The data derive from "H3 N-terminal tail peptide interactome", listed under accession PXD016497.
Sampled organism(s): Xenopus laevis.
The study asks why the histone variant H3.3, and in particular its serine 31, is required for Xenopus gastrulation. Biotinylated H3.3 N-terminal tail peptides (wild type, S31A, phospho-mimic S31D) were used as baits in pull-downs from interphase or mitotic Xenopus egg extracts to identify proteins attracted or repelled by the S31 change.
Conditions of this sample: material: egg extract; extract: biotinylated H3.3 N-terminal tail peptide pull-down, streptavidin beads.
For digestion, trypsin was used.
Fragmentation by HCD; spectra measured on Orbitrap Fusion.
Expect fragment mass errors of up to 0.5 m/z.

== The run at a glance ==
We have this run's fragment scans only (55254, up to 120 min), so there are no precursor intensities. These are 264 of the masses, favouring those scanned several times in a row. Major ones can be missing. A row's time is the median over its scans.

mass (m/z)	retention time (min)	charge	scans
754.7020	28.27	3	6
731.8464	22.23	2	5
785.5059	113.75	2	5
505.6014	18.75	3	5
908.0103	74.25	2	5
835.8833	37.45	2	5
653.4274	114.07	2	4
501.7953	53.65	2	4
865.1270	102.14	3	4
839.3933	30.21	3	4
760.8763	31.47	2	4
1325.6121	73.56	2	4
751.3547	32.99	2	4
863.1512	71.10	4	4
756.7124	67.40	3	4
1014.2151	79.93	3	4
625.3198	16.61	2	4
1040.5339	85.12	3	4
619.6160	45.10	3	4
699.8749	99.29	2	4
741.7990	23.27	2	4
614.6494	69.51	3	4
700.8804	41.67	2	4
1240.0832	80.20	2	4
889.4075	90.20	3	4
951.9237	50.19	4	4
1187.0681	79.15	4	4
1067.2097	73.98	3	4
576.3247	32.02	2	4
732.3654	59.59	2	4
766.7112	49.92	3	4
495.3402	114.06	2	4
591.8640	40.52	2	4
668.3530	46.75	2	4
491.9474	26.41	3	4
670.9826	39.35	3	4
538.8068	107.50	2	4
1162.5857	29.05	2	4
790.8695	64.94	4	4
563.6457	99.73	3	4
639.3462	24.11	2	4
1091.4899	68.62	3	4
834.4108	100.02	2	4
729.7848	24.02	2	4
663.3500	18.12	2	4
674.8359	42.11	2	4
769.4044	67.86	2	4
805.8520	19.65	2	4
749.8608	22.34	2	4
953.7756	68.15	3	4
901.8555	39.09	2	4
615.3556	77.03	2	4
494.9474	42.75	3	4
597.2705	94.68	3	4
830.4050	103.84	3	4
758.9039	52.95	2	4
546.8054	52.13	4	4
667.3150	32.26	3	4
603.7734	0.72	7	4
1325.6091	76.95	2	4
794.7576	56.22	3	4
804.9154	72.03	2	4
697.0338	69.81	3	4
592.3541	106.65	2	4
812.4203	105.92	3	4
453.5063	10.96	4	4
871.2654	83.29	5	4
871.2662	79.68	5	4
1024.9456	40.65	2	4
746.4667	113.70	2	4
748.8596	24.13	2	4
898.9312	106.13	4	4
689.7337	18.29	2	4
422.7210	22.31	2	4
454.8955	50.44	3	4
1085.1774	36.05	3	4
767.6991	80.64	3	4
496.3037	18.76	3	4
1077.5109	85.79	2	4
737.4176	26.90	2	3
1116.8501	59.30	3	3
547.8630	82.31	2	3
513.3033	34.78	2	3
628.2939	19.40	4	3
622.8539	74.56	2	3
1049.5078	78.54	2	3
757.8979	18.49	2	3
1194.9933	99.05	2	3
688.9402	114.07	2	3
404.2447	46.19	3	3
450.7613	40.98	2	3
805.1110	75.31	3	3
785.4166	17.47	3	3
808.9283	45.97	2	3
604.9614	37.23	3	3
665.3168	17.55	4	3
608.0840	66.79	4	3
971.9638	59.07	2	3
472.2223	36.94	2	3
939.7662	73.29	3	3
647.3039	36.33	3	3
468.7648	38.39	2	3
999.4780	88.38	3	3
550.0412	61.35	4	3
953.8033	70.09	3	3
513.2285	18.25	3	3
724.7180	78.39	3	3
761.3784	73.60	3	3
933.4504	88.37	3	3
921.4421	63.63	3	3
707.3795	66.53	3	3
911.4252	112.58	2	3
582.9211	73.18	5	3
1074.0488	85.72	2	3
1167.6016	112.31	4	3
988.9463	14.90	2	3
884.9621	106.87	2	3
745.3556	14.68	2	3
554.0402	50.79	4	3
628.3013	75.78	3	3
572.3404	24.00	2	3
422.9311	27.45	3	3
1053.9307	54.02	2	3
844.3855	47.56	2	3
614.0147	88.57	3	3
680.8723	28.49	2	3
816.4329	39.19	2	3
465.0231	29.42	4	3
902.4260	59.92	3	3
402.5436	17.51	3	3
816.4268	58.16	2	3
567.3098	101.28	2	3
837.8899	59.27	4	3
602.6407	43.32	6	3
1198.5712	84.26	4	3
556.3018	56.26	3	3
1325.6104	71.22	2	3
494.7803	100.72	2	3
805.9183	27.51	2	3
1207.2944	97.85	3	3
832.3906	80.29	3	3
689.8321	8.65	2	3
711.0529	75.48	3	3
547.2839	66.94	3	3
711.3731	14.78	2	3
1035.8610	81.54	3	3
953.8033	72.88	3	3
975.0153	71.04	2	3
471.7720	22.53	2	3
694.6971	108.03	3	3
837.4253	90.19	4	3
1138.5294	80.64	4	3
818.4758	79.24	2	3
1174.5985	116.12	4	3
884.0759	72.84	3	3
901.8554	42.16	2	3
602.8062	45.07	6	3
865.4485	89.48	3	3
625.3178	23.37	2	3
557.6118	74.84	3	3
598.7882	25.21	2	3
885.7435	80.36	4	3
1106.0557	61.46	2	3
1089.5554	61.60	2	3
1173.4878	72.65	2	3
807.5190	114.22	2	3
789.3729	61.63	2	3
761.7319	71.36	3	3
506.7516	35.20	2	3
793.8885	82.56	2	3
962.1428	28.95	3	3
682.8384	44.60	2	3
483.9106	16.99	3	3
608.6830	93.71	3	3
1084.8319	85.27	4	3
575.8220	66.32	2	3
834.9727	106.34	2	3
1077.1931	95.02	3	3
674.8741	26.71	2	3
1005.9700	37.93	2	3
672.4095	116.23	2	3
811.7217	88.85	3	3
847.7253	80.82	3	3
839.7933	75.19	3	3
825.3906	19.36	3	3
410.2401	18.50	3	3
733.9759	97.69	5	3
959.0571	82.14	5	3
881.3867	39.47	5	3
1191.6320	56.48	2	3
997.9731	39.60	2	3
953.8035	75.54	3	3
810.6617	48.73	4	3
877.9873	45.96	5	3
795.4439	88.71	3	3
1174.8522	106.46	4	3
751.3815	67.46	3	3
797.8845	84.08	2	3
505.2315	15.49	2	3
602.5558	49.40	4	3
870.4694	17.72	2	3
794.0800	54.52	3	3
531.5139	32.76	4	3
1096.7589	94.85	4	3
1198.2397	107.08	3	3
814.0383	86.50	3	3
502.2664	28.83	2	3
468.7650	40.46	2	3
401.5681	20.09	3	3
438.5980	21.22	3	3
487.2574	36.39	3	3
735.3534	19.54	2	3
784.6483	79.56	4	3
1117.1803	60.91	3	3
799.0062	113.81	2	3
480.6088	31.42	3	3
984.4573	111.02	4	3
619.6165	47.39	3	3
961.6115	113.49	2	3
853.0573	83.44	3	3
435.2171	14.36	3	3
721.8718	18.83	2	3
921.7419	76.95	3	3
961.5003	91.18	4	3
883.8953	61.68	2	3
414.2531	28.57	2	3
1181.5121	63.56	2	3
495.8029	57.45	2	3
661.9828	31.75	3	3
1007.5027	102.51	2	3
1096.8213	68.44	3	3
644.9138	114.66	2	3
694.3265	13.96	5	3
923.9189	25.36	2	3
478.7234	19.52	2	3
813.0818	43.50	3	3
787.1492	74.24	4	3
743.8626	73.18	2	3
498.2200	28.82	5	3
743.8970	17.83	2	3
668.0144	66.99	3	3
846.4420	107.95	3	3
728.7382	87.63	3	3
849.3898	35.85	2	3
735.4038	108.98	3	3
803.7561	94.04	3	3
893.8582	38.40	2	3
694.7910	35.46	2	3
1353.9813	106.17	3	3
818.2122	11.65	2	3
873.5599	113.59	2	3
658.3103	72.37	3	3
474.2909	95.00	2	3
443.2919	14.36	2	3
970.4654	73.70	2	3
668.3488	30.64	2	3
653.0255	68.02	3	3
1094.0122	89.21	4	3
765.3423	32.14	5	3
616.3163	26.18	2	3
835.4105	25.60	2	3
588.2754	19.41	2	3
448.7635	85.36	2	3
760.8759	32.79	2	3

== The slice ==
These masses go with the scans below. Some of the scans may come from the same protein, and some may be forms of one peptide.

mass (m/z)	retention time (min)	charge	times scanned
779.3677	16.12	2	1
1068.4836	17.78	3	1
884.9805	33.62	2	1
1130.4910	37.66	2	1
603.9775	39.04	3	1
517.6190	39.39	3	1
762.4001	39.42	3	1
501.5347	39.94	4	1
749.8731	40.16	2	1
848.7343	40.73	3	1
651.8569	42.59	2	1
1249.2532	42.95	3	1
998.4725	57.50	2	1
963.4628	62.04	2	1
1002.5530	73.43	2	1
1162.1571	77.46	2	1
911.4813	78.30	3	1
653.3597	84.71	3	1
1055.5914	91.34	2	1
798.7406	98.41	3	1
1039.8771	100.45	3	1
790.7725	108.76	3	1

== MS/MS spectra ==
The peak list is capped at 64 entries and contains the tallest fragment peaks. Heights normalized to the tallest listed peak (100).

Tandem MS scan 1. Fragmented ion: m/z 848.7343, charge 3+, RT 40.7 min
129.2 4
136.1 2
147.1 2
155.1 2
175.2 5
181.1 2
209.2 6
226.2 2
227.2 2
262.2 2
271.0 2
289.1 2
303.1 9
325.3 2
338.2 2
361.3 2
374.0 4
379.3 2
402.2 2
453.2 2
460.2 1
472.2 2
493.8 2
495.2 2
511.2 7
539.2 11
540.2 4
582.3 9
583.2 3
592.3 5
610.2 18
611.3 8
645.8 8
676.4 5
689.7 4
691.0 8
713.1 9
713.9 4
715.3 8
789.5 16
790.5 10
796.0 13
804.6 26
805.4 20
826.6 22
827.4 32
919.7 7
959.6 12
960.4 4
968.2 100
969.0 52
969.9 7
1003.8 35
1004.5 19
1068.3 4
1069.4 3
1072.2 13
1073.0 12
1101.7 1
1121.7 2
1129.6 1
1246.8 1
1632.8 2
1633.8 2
Likeliest peptide: SGSGLHAPPLGMTNRPNMYMEQR - fairly high
Marked peaks: y16++ 968.2; y17++ 1003.8; b9 804.6; b7 610.2; y18++ 1072.2; b6 539.2; y2 303.1; a7 582.3; y16+++ 645.8; y18+++ 715.3; b7 M+1 611.3; y15++ 919.7; a6 511.2; y1 175.2; b7-H2O 592.3; b6 M+1 540.2; y8 1068.3; y8 M+1 1069.4; b4 289.1; Y immonium 136.1; b5 402.2

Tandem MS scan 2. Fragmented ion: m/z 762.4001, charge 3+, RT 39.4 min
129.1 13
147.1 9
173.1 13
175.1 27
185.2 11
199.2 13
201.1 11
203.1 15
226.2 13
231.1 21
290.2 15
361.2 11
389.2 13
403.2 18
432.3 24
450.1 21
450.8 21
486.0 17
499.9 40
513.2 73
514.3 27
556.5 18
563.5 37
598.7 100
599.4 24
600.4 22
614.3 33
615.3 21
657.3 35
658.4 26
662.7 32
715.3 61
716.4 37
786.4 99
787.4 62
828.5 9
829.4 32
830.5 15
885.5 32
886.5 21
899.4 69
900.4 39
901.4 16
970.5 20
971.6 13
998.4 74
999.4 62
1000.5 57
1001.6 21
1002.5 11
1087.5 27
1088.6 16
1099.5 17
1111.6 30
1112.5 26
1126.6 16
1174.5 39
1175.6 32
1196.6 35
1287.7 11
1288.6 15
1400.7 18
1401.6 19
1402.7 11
Likeliest peptide: VNRNQESAVLSSDVATTPLQR - high
Marked peaks: y7 786.4; b9 998.4; y4 513.2; b8 899.4; y7 M+1 787.4; y6 715.3; y9 1000.5; b9++ 499.9; b8 M+1 900.4; y11 1174.5; y6 M+1 716.4; y5 614.3; y11 M+1 1175.6; y8 885.5; b10 1111.6; y4 M+1 514.3; y1 175.1; y10 1087.5; b10 M+1 1112.5; y8 M+1 886.5; b8++ 450.1; y9 M+1 1001.6; b13 M+1 1401.6; b13 1400.7; b10++ 556.5; y10 M+1 1088.6; y12 1287.7; b7 or y16-H2O++ 828.5

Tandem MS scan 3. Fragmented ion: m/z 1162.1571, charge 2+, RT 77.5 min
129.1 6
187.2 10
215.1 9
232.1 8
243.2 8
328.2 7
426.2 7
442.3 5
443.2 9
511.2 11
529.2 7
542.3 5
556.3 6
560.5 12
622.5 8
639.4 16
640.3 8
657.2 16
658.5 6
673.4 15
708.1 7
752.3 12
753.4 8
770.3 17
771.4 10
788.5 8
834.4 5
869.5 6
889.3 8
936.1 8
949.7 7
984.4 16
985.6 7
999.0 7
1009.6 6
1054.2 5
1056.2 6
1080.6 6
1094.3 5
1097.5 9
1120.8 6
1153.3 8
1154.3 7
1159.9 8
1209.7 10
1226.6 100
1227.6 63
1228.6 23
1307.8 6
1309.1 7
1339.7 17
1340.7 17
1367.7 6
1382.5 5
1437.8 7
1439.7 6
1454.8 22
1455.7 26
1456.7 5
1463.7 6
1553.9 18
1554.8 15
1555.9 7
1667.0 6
Likeliest peptide: TILSNQIVDIPQNVDISLKGR - high
Marked peaks: y11 1226.6; y11 M+1 1227.6; y13 1454.8; y14 1553.9; y12 1339.7; y12 M+1 1340.7; b7 770.3; b6-H2O 639.4; b6 657.2; b9 984.4; y14 M+1 1554.8; y6 673.4; b7-H2O 752.3; y5 560.5; b5-H2O 511.2; a2 187.2; b7 M+1 771.4; y11-NH3 1209.7; b10 1097.5; b2 215.1; y2 232.1; y7 788.5; prec-H2O++ 1153.3; b5 529.2; b3 328.2; y13-NH3 1437.8; b10-NH3 1080.6; y10-H2O++ 556.3; y15 1667.0; y5-H2O 542.3

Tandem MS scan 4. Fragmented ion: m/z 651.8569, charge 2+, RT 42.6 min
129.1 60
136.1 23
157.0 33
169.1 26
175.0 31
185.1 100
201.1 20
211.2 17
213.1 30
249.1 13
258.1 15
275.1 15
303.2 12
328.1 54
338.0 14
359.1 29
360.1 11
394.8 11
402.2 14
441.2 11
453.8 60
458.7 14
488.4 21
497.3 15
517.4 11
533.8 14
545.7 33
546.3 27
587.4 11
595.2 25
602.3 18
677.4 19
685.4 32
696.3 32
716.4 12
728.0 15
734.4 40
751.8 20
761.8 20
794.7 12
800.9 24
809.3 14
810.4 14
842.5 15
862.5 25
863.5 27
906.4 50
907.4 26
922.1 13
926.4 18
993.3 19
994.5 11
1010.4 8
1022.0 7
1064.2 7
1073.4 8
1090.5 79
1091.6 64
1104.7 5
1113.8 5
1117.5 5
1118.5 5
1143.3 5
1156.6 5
Likeliest peptide: VIPSPIQTEYR - high
Marked peaks: a2 185.1; y9 1090.5; y9 M+1 1091.6; y7++ 453.8; y7 906.4; y1-H2O 157.0; y9++ 545.7; y5 696.3; y1 175.0; b2 213.1; y7 M+1 907.4; Y immonium 136.1; y10++ 602.3; y8++ 497.3; y2 338.0; y6 809.3

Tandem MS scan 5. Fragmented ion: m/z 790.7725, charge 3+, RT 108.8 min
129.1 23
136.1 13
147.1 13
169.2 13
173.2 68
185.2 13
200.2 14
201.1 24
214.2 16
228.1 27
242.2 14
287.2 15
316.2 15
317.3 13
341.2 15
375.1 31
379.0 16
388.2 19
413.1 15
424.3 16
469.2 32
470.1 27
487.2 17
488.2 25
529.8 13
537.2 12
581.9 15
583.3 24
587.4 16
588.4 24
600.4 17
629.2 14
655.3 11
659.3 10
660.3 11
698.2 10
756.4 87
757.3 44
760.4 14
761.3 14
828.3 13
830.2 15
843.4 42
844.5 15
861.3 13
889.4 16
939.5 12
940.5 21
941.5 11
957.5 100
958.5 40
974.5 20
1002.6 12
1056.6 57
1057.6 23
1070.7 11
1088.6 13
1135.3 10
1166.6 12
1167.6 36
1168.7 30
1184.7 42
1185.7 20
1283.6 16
Likeliest peptide: SIDNGIFVQLVQVNSPASLAGLK - high
Marked peaks: y10 957.5; y8 756.4; a2 173.2; y11 1056.6; y8 M+1 757.3; y9 843.4; y12 1184.7; y10 M+1 958.5; y12-NH3 1167.6; b5-H2O 469.2; y12-NH3 M+1 1168.7; b6-NH3 583.3; b2 201.1; y6 588.4; y1-H2O 129.1; y11 M+1 1057.6; y10-NH3 940.5; b9 974.5; y12 M+1 1185.7; y4 388.2; b5 487.2; b6 600.4; y13 1283.6; b4-NH3 413.1; y9 M+1 844.5; b3 316.2; b8-H2O 828.3; y1 147.1; y10-H2O 939.5; y10-NH3 M+1 941.5; y7 659.3

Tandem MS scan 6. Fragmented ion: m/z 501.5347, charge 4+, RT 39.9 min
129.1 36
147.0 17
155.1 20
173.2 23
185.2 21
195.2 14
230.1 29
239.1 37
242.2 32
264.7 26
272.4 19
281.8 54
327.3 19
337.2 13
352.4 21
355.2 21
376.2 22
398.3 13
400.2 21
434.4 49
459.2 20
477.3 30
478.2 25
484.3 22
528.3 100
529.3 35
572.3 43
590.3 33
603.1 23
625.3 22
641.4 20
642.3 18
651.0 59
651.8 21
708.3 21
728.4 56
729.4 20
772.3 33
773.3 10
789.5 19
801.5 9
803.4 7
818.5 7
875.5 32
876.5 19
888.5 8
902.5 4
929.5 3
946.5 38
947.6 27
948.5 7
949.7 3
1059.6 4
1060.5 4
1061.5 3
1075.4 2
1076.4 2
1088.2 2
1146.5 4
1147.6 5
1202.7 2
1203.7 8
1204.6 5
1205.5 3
Likeliest peptide: THHTILPGSIAFSLPQRK - high
Marked peaks: y4 528.3; y12++ 651.0; y6 728.4; y12+++ 434.4; b5-H2O 572.3; y8 946.5; b2 239.1; y1-H2O 129.1; b5 590.3; y7 875.5; b4 477.3; y8 M+1 947.6; y4++ 264.7; b3 376.2; b6++ 352.4; y6 M+1 729.4; y5 641.4; b4-H2O 459.2; y7 M+1 876.5; y1 147.0; y11 1203.7; y11 M+1 1204.6; y10 1146.5; y9 1059.6

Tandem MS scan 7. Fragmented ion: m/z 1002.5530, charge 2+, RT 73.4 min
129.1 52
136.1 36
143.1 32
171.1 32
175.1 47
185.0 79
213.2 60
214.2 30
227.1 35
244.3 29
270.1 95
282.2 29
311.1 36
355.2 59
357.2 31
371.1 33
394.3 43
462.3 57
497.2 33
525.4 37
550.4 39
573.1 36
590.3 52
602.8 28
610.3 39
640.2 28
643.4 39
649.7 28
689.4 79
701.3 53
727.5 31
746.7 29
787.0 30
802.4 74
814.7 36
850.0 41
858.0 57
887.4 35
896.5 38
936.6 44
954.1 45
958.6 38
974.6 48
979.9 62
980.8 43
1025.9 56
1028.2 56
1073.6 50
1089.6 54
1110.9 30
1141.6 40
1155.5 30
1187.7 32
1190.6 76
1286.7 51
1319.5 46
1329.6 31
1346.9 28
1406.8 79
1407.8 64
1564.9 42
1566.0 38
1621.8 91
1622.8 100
Likeliest peptide: LVGIGGTSETSSIIVQSVTR - high
Marked peaks: y16 M+1 1622.8; b3 270.1; y16 1621.8; y6 689.4; y13 1406.8; a2 185.0; y11 1190.6; y7 802.4; y13 M+1 1407.8; b2 213.2; y4 462.3; y10 1089.6; y5 590.3; y1 175.1; y15 1564.9; y18++ 896.5; y15 M+1 1566.0; b6 497.2

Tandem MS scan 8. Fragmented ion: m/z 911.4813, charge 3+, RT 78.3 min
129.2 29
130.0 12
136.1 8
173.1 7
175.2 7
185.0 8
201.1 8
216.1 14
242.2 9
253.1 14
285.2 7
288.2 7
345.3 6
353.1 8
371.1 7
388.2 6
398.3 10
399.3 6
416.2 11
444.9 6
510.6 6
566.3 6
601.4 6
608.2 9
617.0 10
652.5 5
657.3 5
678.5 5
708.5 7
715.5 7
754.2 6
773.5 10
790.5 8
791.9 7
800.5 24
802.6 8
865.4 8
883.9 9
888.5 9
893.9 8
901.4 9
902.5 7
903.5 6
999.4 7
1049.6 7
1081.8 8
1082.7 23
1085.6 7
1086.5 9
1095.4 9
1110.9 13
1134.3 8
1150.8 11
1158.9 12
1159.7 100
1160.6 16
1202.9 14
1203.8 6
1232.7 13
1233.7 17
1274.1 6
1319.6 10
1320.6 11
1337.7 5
Likeliest peptide: GASLSPGPGASVTSMLSPSFTPTSVIRK - fairly high
Marked peaks: b2 129.2; y7 800.5; y24++ 1202.9; b3 216.1; y11 1232.7; y22++ 1110.9; b25++ or y23++ 1158.9; y3 or b5 416.2; y11++ 617.0; y14-H2O++ or y23+++ 773.5; y12 1319.6; y8 901.4; b18-H2O++ 790.5; y8 M+1 902.5; y2-H2O 285.2; a5 388.2

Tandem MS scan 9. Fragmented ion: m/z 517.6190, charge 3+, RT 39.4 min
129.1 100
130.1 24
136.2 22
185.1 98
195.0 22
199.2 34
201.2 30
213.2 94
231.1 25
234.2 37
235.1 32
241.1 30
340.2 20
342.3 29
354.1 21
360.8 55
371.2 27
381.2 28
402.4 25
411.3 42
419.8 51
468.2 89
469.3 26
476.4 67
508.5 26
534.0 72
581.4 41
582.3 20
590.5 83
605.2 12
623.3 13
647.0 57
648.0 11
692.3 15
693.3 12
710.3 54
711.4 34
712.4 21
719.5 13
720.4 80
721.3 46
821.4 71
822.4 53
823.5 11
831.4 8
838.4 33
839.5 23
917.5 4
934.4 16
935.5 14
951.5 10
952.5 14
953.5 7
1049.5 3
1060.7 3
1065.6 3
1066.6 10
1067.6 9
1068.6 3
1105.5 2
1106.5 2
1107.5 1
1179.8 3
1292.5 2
Likeliest peptide: EELLDIKELPHSK - high
Marked peaks: y1-H2O 129.1; y4 468.2; y10++ 590.5; y9++ 534.0; y8++ 476.4; y11++ 647.0; y6 710.3; y7++ 419.8; y5 581.4; y2 234.2; y7 838.4; b2-H2O 241.1; y3 371.2; y4 M+1 469.3; a2 231.1; y7 M+1 839.5; b3-H2O or y3-NH3 354.1; y6-H2O 692.3; b8-H2O 952.5; y9 1066.6; y8 951.5; y9 M+1 1067.6; y9-NH3 1049.5; y10 1179.8; b9-H2O 1065.6

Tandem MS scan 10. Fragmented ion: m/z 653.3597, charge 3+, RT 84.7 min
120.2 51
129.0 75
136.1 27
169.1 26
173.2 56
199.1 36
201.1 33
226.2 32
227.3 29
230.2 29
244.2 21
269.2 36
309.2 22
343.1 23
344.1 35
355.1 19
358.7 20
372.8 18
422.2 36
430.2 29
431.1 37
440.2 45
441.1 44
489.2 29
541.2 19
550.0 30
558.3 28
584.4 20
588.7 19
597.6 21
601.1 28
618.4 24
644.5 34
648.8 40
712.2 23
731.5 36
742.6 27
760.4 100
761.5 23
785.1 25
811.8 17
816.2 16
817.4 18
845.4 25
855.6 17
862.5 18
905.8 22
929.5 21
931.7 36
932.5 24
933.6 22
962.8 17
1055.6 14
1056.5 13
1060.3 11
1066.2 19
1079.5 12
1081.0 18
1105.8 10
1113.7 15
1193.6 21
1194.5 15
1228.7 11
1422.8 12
Likeliest peptide: not identified

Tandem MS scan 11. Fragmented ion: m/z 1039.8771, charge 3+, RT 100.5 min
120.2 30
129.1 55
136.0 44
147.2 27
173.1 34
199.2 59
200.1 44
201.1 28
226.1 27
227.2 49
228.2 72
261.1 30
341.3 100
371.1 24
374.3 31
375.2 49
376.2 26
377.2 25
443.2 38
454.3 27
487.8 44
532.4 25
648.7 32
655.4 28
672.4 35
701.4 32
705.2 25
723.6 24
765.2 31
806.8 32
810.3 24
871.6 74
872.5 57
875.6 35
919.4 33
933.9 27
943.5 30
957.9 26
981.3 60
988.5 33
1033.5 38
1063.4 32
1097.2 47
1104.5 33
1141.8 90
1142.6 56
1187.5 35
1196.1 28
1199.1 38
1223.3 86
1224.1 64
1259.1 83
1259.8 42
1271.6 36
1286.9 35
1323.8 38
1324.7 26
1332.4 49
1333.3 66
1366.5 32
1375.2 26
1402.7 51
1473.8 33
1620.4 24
Likeliest peptide: LLNLFAYGTYPDYIASKDSLPELSAVQ[+0.9840]K - very low / LLNLFAYGTYPDYIASKDSLPELSAVQK selected as M+1 - very low
A deamidated peptide is hard to tell from a heavier isotope of the unmodified one.
Marked peaks for the leading candidate: b3 341.3; y21++ 1141.8; y23++ 1259.1; y18++ 981.3; a2 199.2; y8 872.5; y1-H2O 129.1; y13 1402.7; y24++ 1332.4; y3 375.2; b2 227.2; Y immonium 136.0; y16++ 875.6; y11 1187.5; b6 672.4; y14 1473.8; y19++ 1063.4; b6-NH3 655.4; b4 454.3; y1 147.2; y22-H2O+++ 810.3

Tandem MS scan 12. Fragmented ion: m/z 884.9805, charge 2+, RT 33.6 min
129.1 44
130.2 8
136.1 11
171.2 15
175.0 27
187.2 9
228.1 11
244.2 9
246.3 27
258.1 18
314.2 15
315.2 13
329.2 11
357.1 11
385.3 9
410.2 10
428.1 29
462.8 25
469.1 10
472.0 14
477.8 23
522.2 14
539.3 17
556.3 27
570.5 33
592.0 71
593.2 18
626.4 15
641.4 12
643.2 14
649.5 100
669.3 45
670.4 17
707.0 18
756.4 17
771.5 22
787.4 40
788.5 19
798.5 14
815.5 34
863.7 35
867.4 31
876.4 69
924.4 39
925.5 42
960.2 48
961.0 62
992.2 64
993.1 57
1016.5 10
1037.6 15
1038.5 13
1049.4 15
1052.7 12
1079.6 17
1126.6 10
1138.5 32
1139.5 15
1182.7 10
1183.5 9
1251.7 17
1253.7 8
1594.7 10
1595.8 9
Likeliest peptide: VKEDDLDVVLSPQRR - high
Marked peaks: y11++ 649.5; y10++ 592.0; b7 815.5; y7++ 428.1; y1 175.0; y4 556.3; y8++ 477.8; y13++ 771.5; y12++ 707.0; y6 756.4; y4-NH3 539.3; y2-NH3 314.2; y5 643.2; b4 472.0; b2 228.1; a3 329.2; b3 357.1; y10 1182.7; b14 1594.7; b10 1126.6; y10 M+1 1183.5; b14 M+1 1595.8

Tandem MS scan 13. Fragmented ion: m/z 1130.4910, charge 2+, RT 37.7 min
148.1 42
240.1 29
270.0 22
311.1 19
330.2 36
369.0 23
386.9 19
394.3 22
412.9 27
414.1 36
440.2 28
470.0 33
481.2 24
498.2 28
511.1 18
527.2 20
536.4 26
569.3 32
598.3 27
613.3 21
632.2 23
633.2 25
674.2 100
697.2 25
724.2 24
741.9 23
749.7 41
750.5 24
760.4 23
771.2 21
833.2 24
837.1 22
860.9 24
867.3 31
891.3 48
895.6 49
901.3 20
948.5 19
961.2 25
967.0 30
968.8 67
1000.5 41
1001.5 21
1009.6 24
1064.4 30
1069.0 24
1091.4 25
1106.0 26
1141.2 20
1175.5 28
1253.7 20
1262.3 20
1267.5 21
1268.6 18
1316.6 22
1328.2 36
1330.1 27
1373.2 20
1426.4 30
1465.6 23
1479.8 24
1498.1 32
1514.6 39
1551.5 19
Likeliest peptide: AEEPAAPTQEATSESSPAAESAE - medium
Marked peaks: y7 674.2; b9 895.6; y1 148.1; b3 330.2; b6 569.3; y11 1064.4; b5 498.2; b5-NH3 481.2

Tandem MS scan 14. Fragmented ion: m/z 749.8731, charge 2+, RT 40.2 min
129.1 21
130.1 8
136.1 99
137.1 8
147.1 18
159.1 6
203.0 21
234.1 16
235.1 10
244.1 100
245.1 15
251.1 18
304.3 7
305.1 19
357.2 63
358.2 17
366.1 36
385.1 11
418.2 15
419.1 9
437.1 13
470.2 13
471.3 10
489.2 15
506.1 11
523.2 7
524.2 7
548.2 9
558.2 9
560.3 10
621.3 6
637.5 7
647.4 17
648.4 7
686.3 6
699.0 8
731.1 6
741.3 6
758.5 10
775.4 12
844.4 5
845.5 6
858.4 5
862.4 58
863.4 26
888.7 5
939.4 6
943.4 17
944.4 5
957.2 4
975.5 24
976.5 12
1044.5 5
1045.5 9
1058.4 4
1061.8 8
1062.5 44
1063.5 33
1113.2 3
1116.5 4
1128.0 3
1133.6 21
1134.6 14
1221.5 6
Likeliest peptide: SDYASLSQSAALASK - high
Marked peaks: Y immonium 136.1; y9 862.4; y11 1062.5; b3 366.1; y11 M+1 1063.5; y9 M+1 863.4; y10 975.5; b2 203.0; y12 1133.6; y1-H2O 129.1; y3 305.1; y1 147.1; y7 647.4; y2 234.1; y4 418.2; y5 489.2; y12 M+1 1134.6; b4 437.1; y8 775.4; y10 M+1 976.5; b5-H2O 506.1; y6 560.3; y11-NH3 1045.5; b5 524.2; y7 M+1 648.4; y9-NH3 845.5; b9 939.4; y9-H2O 844.4; y11-H2O 1044.5; y12-NH3 1116.5

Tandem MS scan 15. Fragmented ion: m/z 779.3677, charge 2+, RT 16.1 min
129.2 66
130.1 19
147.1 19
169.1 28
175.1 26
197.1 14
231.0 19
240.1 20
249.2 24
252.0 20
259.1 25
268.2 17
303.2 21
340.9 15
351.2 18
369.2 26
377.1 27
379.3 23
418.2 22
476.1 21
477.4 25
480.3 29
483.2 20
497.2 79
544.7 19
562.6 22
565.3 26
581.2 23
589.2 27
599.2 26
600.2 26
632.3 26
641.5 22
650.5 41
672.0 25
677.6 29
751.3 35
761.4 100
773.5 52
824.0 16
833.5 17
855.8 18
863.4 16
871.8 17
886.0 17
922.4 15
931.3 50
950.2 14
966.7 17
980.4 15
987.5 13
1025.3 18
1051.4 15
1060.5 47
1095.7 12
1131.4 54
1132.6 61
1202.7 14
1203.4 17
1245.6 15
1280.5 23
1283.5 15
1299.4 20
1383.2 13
Likeliest peptide: EEPAAEASPEAVETK - high
Marked peaks: y1-H2O 129.2; y11 1131.4; y7 773.5; y9 931.3; y10 1060.5; y13++ 650.5; b5-H2O 480.3; y3 377.1; a6 599.2; b2 259.1; y4 476.1; y13 1299.4; a2 231.0; y1 147.1; y12 1202.7

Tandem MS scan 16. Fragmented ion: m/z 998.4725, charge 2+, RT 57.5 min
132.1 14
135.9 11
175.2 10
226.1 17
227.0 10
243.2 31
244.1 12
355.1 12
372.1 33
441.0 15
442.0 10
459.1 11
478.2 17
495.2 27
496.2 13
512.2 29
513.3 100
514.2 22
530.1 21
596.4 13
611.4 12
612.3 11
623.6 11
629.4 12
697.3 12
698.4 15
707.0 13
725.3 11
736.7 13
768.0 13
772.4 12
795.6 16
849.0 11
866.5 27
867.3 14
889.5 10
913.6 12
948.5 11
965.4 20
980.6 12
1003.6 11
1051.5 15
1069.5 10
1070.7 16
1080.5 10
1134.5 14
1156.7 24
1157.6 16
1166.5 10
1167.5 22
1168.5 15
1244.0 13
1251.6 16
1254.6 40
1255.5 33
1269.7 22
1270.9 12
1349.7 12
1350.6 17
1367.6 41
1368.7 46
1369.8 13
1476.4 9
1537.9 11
Likeliest peptide: NQESAVLSSDVATT[+79.9663]PLQR - fairly high / NQESAVLSSDVAT[+79.9663]TPLQR - very low
Same sequence; the site is what is uncertain.
Marked peaks for the leading candidate: y4 513.3; y13-H3PO4 1368.7; y12 1367.6; y11 1254.6; y11 M+1 1255.5; b3 372.1; b2 243.2; b5-H2O 512.2; y4-H2O 495.2; y7 866.5; y11-H3PO4 1156.7; y12-H3PO4 1269.7; y10 1167.5; y4 M+1 514.2; b5 530.1; y8 965.4; b2-NH3 226.1; y12-NH3 1350.6; y11-H3PO4 M+1 1157.6; y10 M+1 1168.5; y13-H3PO4 M+1 1369.8; y5-H3PO4 596.4; y6-H3PO4 697.3; b3-NH3 355.1; y12-H3PO4 M+1 1270.9; b4 459.1; b7-NH3 725.3; y8-NH3 948.5; y14 1537.9; y10-H3PO4 1069.5; y1 175.2; y9 1080.5

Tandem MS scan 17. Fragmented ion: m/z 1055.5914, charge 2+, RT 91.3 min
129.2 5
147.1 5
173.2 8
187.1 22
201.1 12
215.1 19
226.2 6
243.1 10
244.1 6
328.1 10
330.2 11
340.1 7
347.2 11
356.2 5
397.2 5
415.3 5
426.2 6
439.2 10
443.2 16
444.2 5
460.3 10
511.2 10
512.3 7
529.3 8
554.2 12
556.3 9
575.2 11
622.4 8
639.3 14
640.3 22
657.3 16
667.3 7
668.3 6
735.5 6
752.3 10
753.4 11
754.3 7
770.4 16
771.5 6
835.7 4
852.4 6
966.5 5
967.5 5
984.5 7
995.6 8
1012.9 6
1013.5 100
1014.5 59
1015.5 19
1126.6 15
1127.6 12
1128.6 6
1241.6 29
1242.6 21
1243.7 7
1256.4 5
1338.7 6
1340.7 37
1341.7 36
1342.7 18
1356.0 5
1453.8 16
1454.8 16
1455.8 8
Relative to scan 3, the neutral mass is about 213.13 Da lighter. The peaks in common include that scan's b2, b3, b5, b6, b7 and b9. Shifted by that mass: that scan's y5 to 347.2 (y3 here), y6 to 460.3 (y4 here), y7 to 575.2 (y5 here), y11 to 1013.5 (y9 here), y12 to 1126.6 (y10 here).
Likeliest peptide: TILSNQIVDIPQNVDISLK - high
Marked peaks: y9 1013.5; y9 M+1 1014.5; y12 1340.7; y12 M+1 1341.7; y11 1241.6; b6-NH3 640.3; a2 187.1; y11 M+1 1242.6; b2 215.1; b6 657.3; y4-NH3 443.2; y13 M+1 1454.8; b7 770.4; y13 1453.8; y10 1126.6; b6-H2O 639.3; y10 M+1 1127.6; y5 575.2; b7-NH3 753.4; y3 347.2; y3-NH3 330.2; b3 328.1; y4 460.3; b5-H2O 511.2; y2-NH3 243.1; b7-H2O 752.3; b5 529.3; y9-H2O 995.6; b9 984.5; b8-NH3 852.4; y4-NH3 M+1 444.2; y1-H2O 129.2; b4 415.3; y1 147.1; b9-H2O 966.5; b4-H2O 397.2

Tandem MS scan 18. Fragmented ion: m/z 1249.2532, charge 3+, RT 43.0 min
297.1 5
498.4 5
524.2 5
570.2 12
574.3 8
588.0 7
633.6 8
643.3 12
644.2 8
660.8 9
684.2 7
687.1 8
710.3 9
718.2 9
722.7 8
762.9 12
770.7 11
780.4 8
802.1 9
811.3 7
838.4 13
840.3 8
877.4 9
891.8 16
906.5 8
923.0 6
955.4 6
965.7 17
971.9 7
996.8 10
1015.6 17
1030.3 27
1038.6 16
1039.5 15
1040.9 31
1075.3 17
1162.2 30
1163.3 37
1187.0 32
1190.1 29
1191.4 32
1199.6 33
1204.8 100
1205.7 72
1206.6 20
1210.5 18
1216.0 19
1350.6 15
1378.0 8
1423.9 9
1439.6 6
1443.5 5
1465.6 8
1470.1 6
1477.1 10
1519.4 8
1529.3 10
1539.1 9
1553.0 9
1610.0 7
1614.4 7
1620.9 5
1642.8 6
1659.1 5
Likeliest peptide: YIGIFNQNRMEGEGEYVDAHGLQWRGMFHYK - very low
Marked peaks: b21++ 1191.4; y19++ 1162.2; b12 1423.9; y12++ 780.4; y15++ 923.0

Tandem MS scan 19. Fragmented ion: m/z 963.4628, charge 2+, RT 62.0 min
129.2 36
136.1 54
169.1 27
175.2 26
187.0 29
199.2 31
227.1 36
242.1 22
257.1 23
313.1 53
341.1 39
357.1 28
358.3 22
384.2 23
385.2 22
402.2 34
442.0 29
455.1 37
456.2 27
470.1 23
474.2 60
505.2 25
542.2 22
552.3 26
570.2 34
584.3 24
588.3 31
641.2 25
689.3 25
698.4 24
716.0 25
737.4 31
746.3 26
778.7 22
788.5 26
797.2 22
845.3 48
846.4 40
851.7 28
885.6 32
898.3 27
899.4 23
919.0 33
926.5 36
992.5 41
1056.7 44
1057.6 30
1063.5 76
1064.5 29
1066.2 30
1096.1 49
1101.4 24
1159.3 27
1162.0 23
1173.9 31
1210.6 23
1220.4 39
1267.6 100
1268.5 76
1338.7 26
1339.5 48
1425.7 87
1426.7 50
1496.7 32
Likeliest peptide: VDGSAASAGFAFGVTNPTEK - high
Marked peaks: y12 1267.6; y14 1425.7; y10 1063.5; y12 M+1 1268.5; y4 474.2; y14 M+1 1426.7; y8 845.3; y9 992.5; b4-H2O 341.1; y1-H2O 129.2; b7-H2O 570.2; y15 1496.7; y5 or b7 588.3; y10 M+1 1064.5; a2 187.0; y13 1338.7; y7 788.5; b8-H2O 641.2; y6 689.3; y11 1210.6

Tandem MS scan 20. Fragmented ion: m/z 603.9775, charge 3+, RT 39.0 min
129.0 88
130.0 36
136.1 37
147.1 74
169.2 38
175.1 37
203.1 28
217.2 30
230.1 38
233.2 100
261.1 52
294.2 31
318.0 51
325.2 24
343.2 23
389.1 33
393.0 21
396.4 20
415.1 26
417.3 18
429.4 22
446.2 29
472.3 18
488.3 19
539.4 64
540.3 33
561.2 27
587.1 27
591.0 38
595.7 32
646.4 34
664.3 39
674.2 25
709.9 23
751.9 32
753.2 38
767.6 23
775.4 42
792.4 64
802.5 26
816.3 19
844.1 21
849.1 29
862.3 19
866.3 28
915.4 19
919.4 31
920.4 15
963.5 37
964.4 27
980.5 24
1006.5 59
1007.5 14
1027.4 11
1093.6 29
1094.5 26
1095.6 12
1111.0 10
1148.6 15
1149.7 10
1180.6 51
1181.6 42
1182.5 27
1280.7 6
Likeliest peptide: IFVGNVSSSCEAAEIRK - high
Marked peaks: a2 233.2; y1-H2O 129.0; y1 147.1; y9 1006.5; b2 261.1; y11 1180.6; y11 M+1 1181.6; y15++ 775.4; y11++ 591.0; y8 919.4; y16++ 849.1; y10 1093.6; b9++ 446.2; y7 816.3; b4 417.3; y8 M+1 920.4; y9 M+1 1007.5

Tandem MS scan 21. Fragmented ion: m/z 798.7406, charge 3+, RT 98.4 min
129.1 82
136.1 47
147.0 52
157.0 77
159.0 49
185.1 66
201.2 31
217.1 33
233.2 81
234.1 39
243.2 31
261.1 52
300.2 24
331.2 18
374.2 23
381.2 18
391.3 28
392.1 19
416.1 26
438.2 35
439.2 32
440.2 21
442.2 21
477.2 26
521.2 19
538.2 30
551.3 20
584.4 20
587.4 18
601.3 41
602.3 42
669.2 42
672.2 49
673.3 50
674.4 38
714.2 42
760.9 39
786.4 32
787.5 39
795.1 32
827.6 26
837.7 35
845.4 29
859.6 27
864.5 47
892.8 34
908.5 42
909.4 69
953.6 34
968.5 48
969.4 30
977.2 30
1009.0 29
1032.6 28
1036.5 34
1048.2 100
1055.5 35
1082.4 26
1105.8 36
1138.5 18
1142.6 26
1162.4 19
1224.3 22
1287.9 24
Likeliest peptide: ALDPERIIGATDSSGELMFLMK - high
Marked peaks: y19++ 1048.2; y1-H2O 129.1; a2 157.0; b2 185.1; y1 147.0; y8 968.5; b14++ 714.2; b8 908.5; y5 669.2; y20++ 1105.8; y9 1055.5; b10 1036.5; y8 M+1 969.4; y4 538.2; y3 391.3; y10 1142.6; b3 300.2; y3-NH3 374.2; y4-NH3 521.2; y21++ 1162.4

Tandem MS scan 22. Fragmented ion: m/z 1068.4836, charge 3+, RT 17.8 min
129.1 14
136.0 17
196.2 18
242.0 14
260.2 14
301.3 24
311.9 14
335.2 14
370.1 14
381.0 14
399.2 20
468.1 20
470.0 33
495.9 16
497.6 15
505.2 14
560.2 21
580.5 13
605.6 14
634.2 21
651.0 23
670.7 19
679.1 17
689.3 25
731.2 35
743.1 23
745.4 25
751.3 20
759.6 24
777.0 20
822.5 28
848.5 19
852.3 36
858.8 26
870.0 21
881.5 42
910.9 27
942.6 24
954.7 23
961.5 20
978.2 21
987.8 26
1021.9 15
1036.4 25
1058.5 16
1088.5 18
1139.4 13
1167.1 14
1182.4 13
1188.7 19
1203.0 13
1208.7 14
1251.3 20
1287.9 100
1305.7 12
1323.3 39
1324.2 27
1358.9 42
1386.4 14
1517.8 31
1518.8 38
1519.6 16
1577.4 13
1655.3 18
Likeliest peptide: EDTAAAAPEATNSEEAKPATEEAPAASSTEEK - fairly high
Marked peaks: y25++ 1287.9; y27++ 1358.9; y26++ 1323.3; y15 1517.8; y8 822.5; y15++ 759.6; y7 751.3; b4-H2O 399.2; y21++ 1088.5; y10++ 495.9; y1-H2O 129.1; y22++ 1139.4

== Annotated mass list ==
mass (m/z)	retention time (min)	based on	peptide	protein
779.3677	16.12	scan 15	EEPAAEASPEAVETK	marcks.L
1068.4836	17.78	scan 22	EDTAAAAPEATNSEEAKPATEEAPAASSTEEK	marcks.L
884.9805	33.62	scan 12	VKEDDLDVVLSPQRR	eif4enif1.S
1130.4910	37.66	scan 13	AEEPAAPTQEATSESSPAAESAE (uncertain)	marcks.L, if the peptide is right
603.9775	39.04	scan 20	IFVGNVSSSCEAAEIRK	RNA-binding protein 14 (Q7ZWW0)
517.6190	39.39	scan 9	EELLDIKELPHSK	eif4enif1.S
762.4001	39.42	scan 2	VNRNQESAVLSSDVATTPLQR	eif4enif1.S
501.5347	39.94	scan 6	THHTILPGSIAFSLPQRK	nsf.L
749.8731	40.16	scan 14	SDYASLSQSAALASK	RNA-binding protein 14 (Q7ZWW0)
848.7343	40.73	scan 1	SGSGLHAPPLGMTNRPNMYMEQR	eif4enif1.S
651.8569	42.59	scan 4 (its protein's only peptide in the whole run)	VIPSPIQTEYR	trmt2a.L (rests on one peptide)
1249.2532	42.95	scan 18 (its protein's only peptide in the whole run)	YIGIFNQNRMEGEGEYVDAHGLQWRGMFHYK (only a guess)	MORN repeat-containing protein 2 (A0A974CWK9), if the peptide is right (rests on one peptide)
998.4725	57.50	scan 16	NQESAVLSSDVATT[+79.9663]PLQR (site uncertain)	eif4enif1.S
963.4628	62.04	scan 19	VDGSAASAGFAFGVTNPTEK	nup153
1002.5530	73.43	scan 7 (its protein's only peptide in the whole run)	LVGIGGTSETSSIIVQSVTR	flnb.L (rests on one peptide)
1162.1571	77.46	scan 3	TILSNQIVDIPQNVDISLKGR	a variant or close relative of Large ribosomal subunit protein uL6 (A0A974I0J7)
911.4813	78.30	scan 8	GASLSPGPGASVTSMLSPSFTPTSVIRK	a variant or close relative of eif4enif1.S
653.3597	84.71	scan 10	unknown	-
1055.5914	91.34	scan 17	TILSNQIVDIPQNVDISLK	a variant or close relative of Large ribosomal subunit protein uL6 (A0A974I0J7)
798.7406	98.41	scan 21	ALDPERIIGATDSSGELMFLMK	cbx3.L
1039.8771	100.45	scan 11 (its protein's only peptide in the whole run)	LLNLFAYGTYPDYIASKDSLPELSAVQ[+0.9840]K (only a guess)	cops7b.L, if the peptide is right (rests on one peptide)
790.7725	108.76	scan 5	SIDNGIFVQLVQVNSPASLAGLK	sdcbp.S

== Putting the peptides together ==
- Scans 1, 2, 8, 9, 12 and 16: 6 peptides of Eukaryotic translation initiation factor 4E nuclear import factor 1 S homeolog isoform X1 (eif4enif1.S, A0A8J1LRY4) or of its close relatives.
- Scans 3 and 17: 2 peptides of Large ribosomal subunit protein uL6 (XELAEV_18008996mg, A0A974I0J7) or of its close relatives.
- Scans 14 and 20: 2 peptides of RNA-binding protein 14 (LOC398498, Q7ZWW0). These scans cover residues 146-162 and 295-309 of its 531 residues.
- Scans 15 and 22: 2 peptides of Myristoylated alanine-rich C-kinase substrate (marcks.L, A0A974HJJ2). These scans cover residues 168-199 and 201-215 of its 286 residues. Scan 13 may belong here too.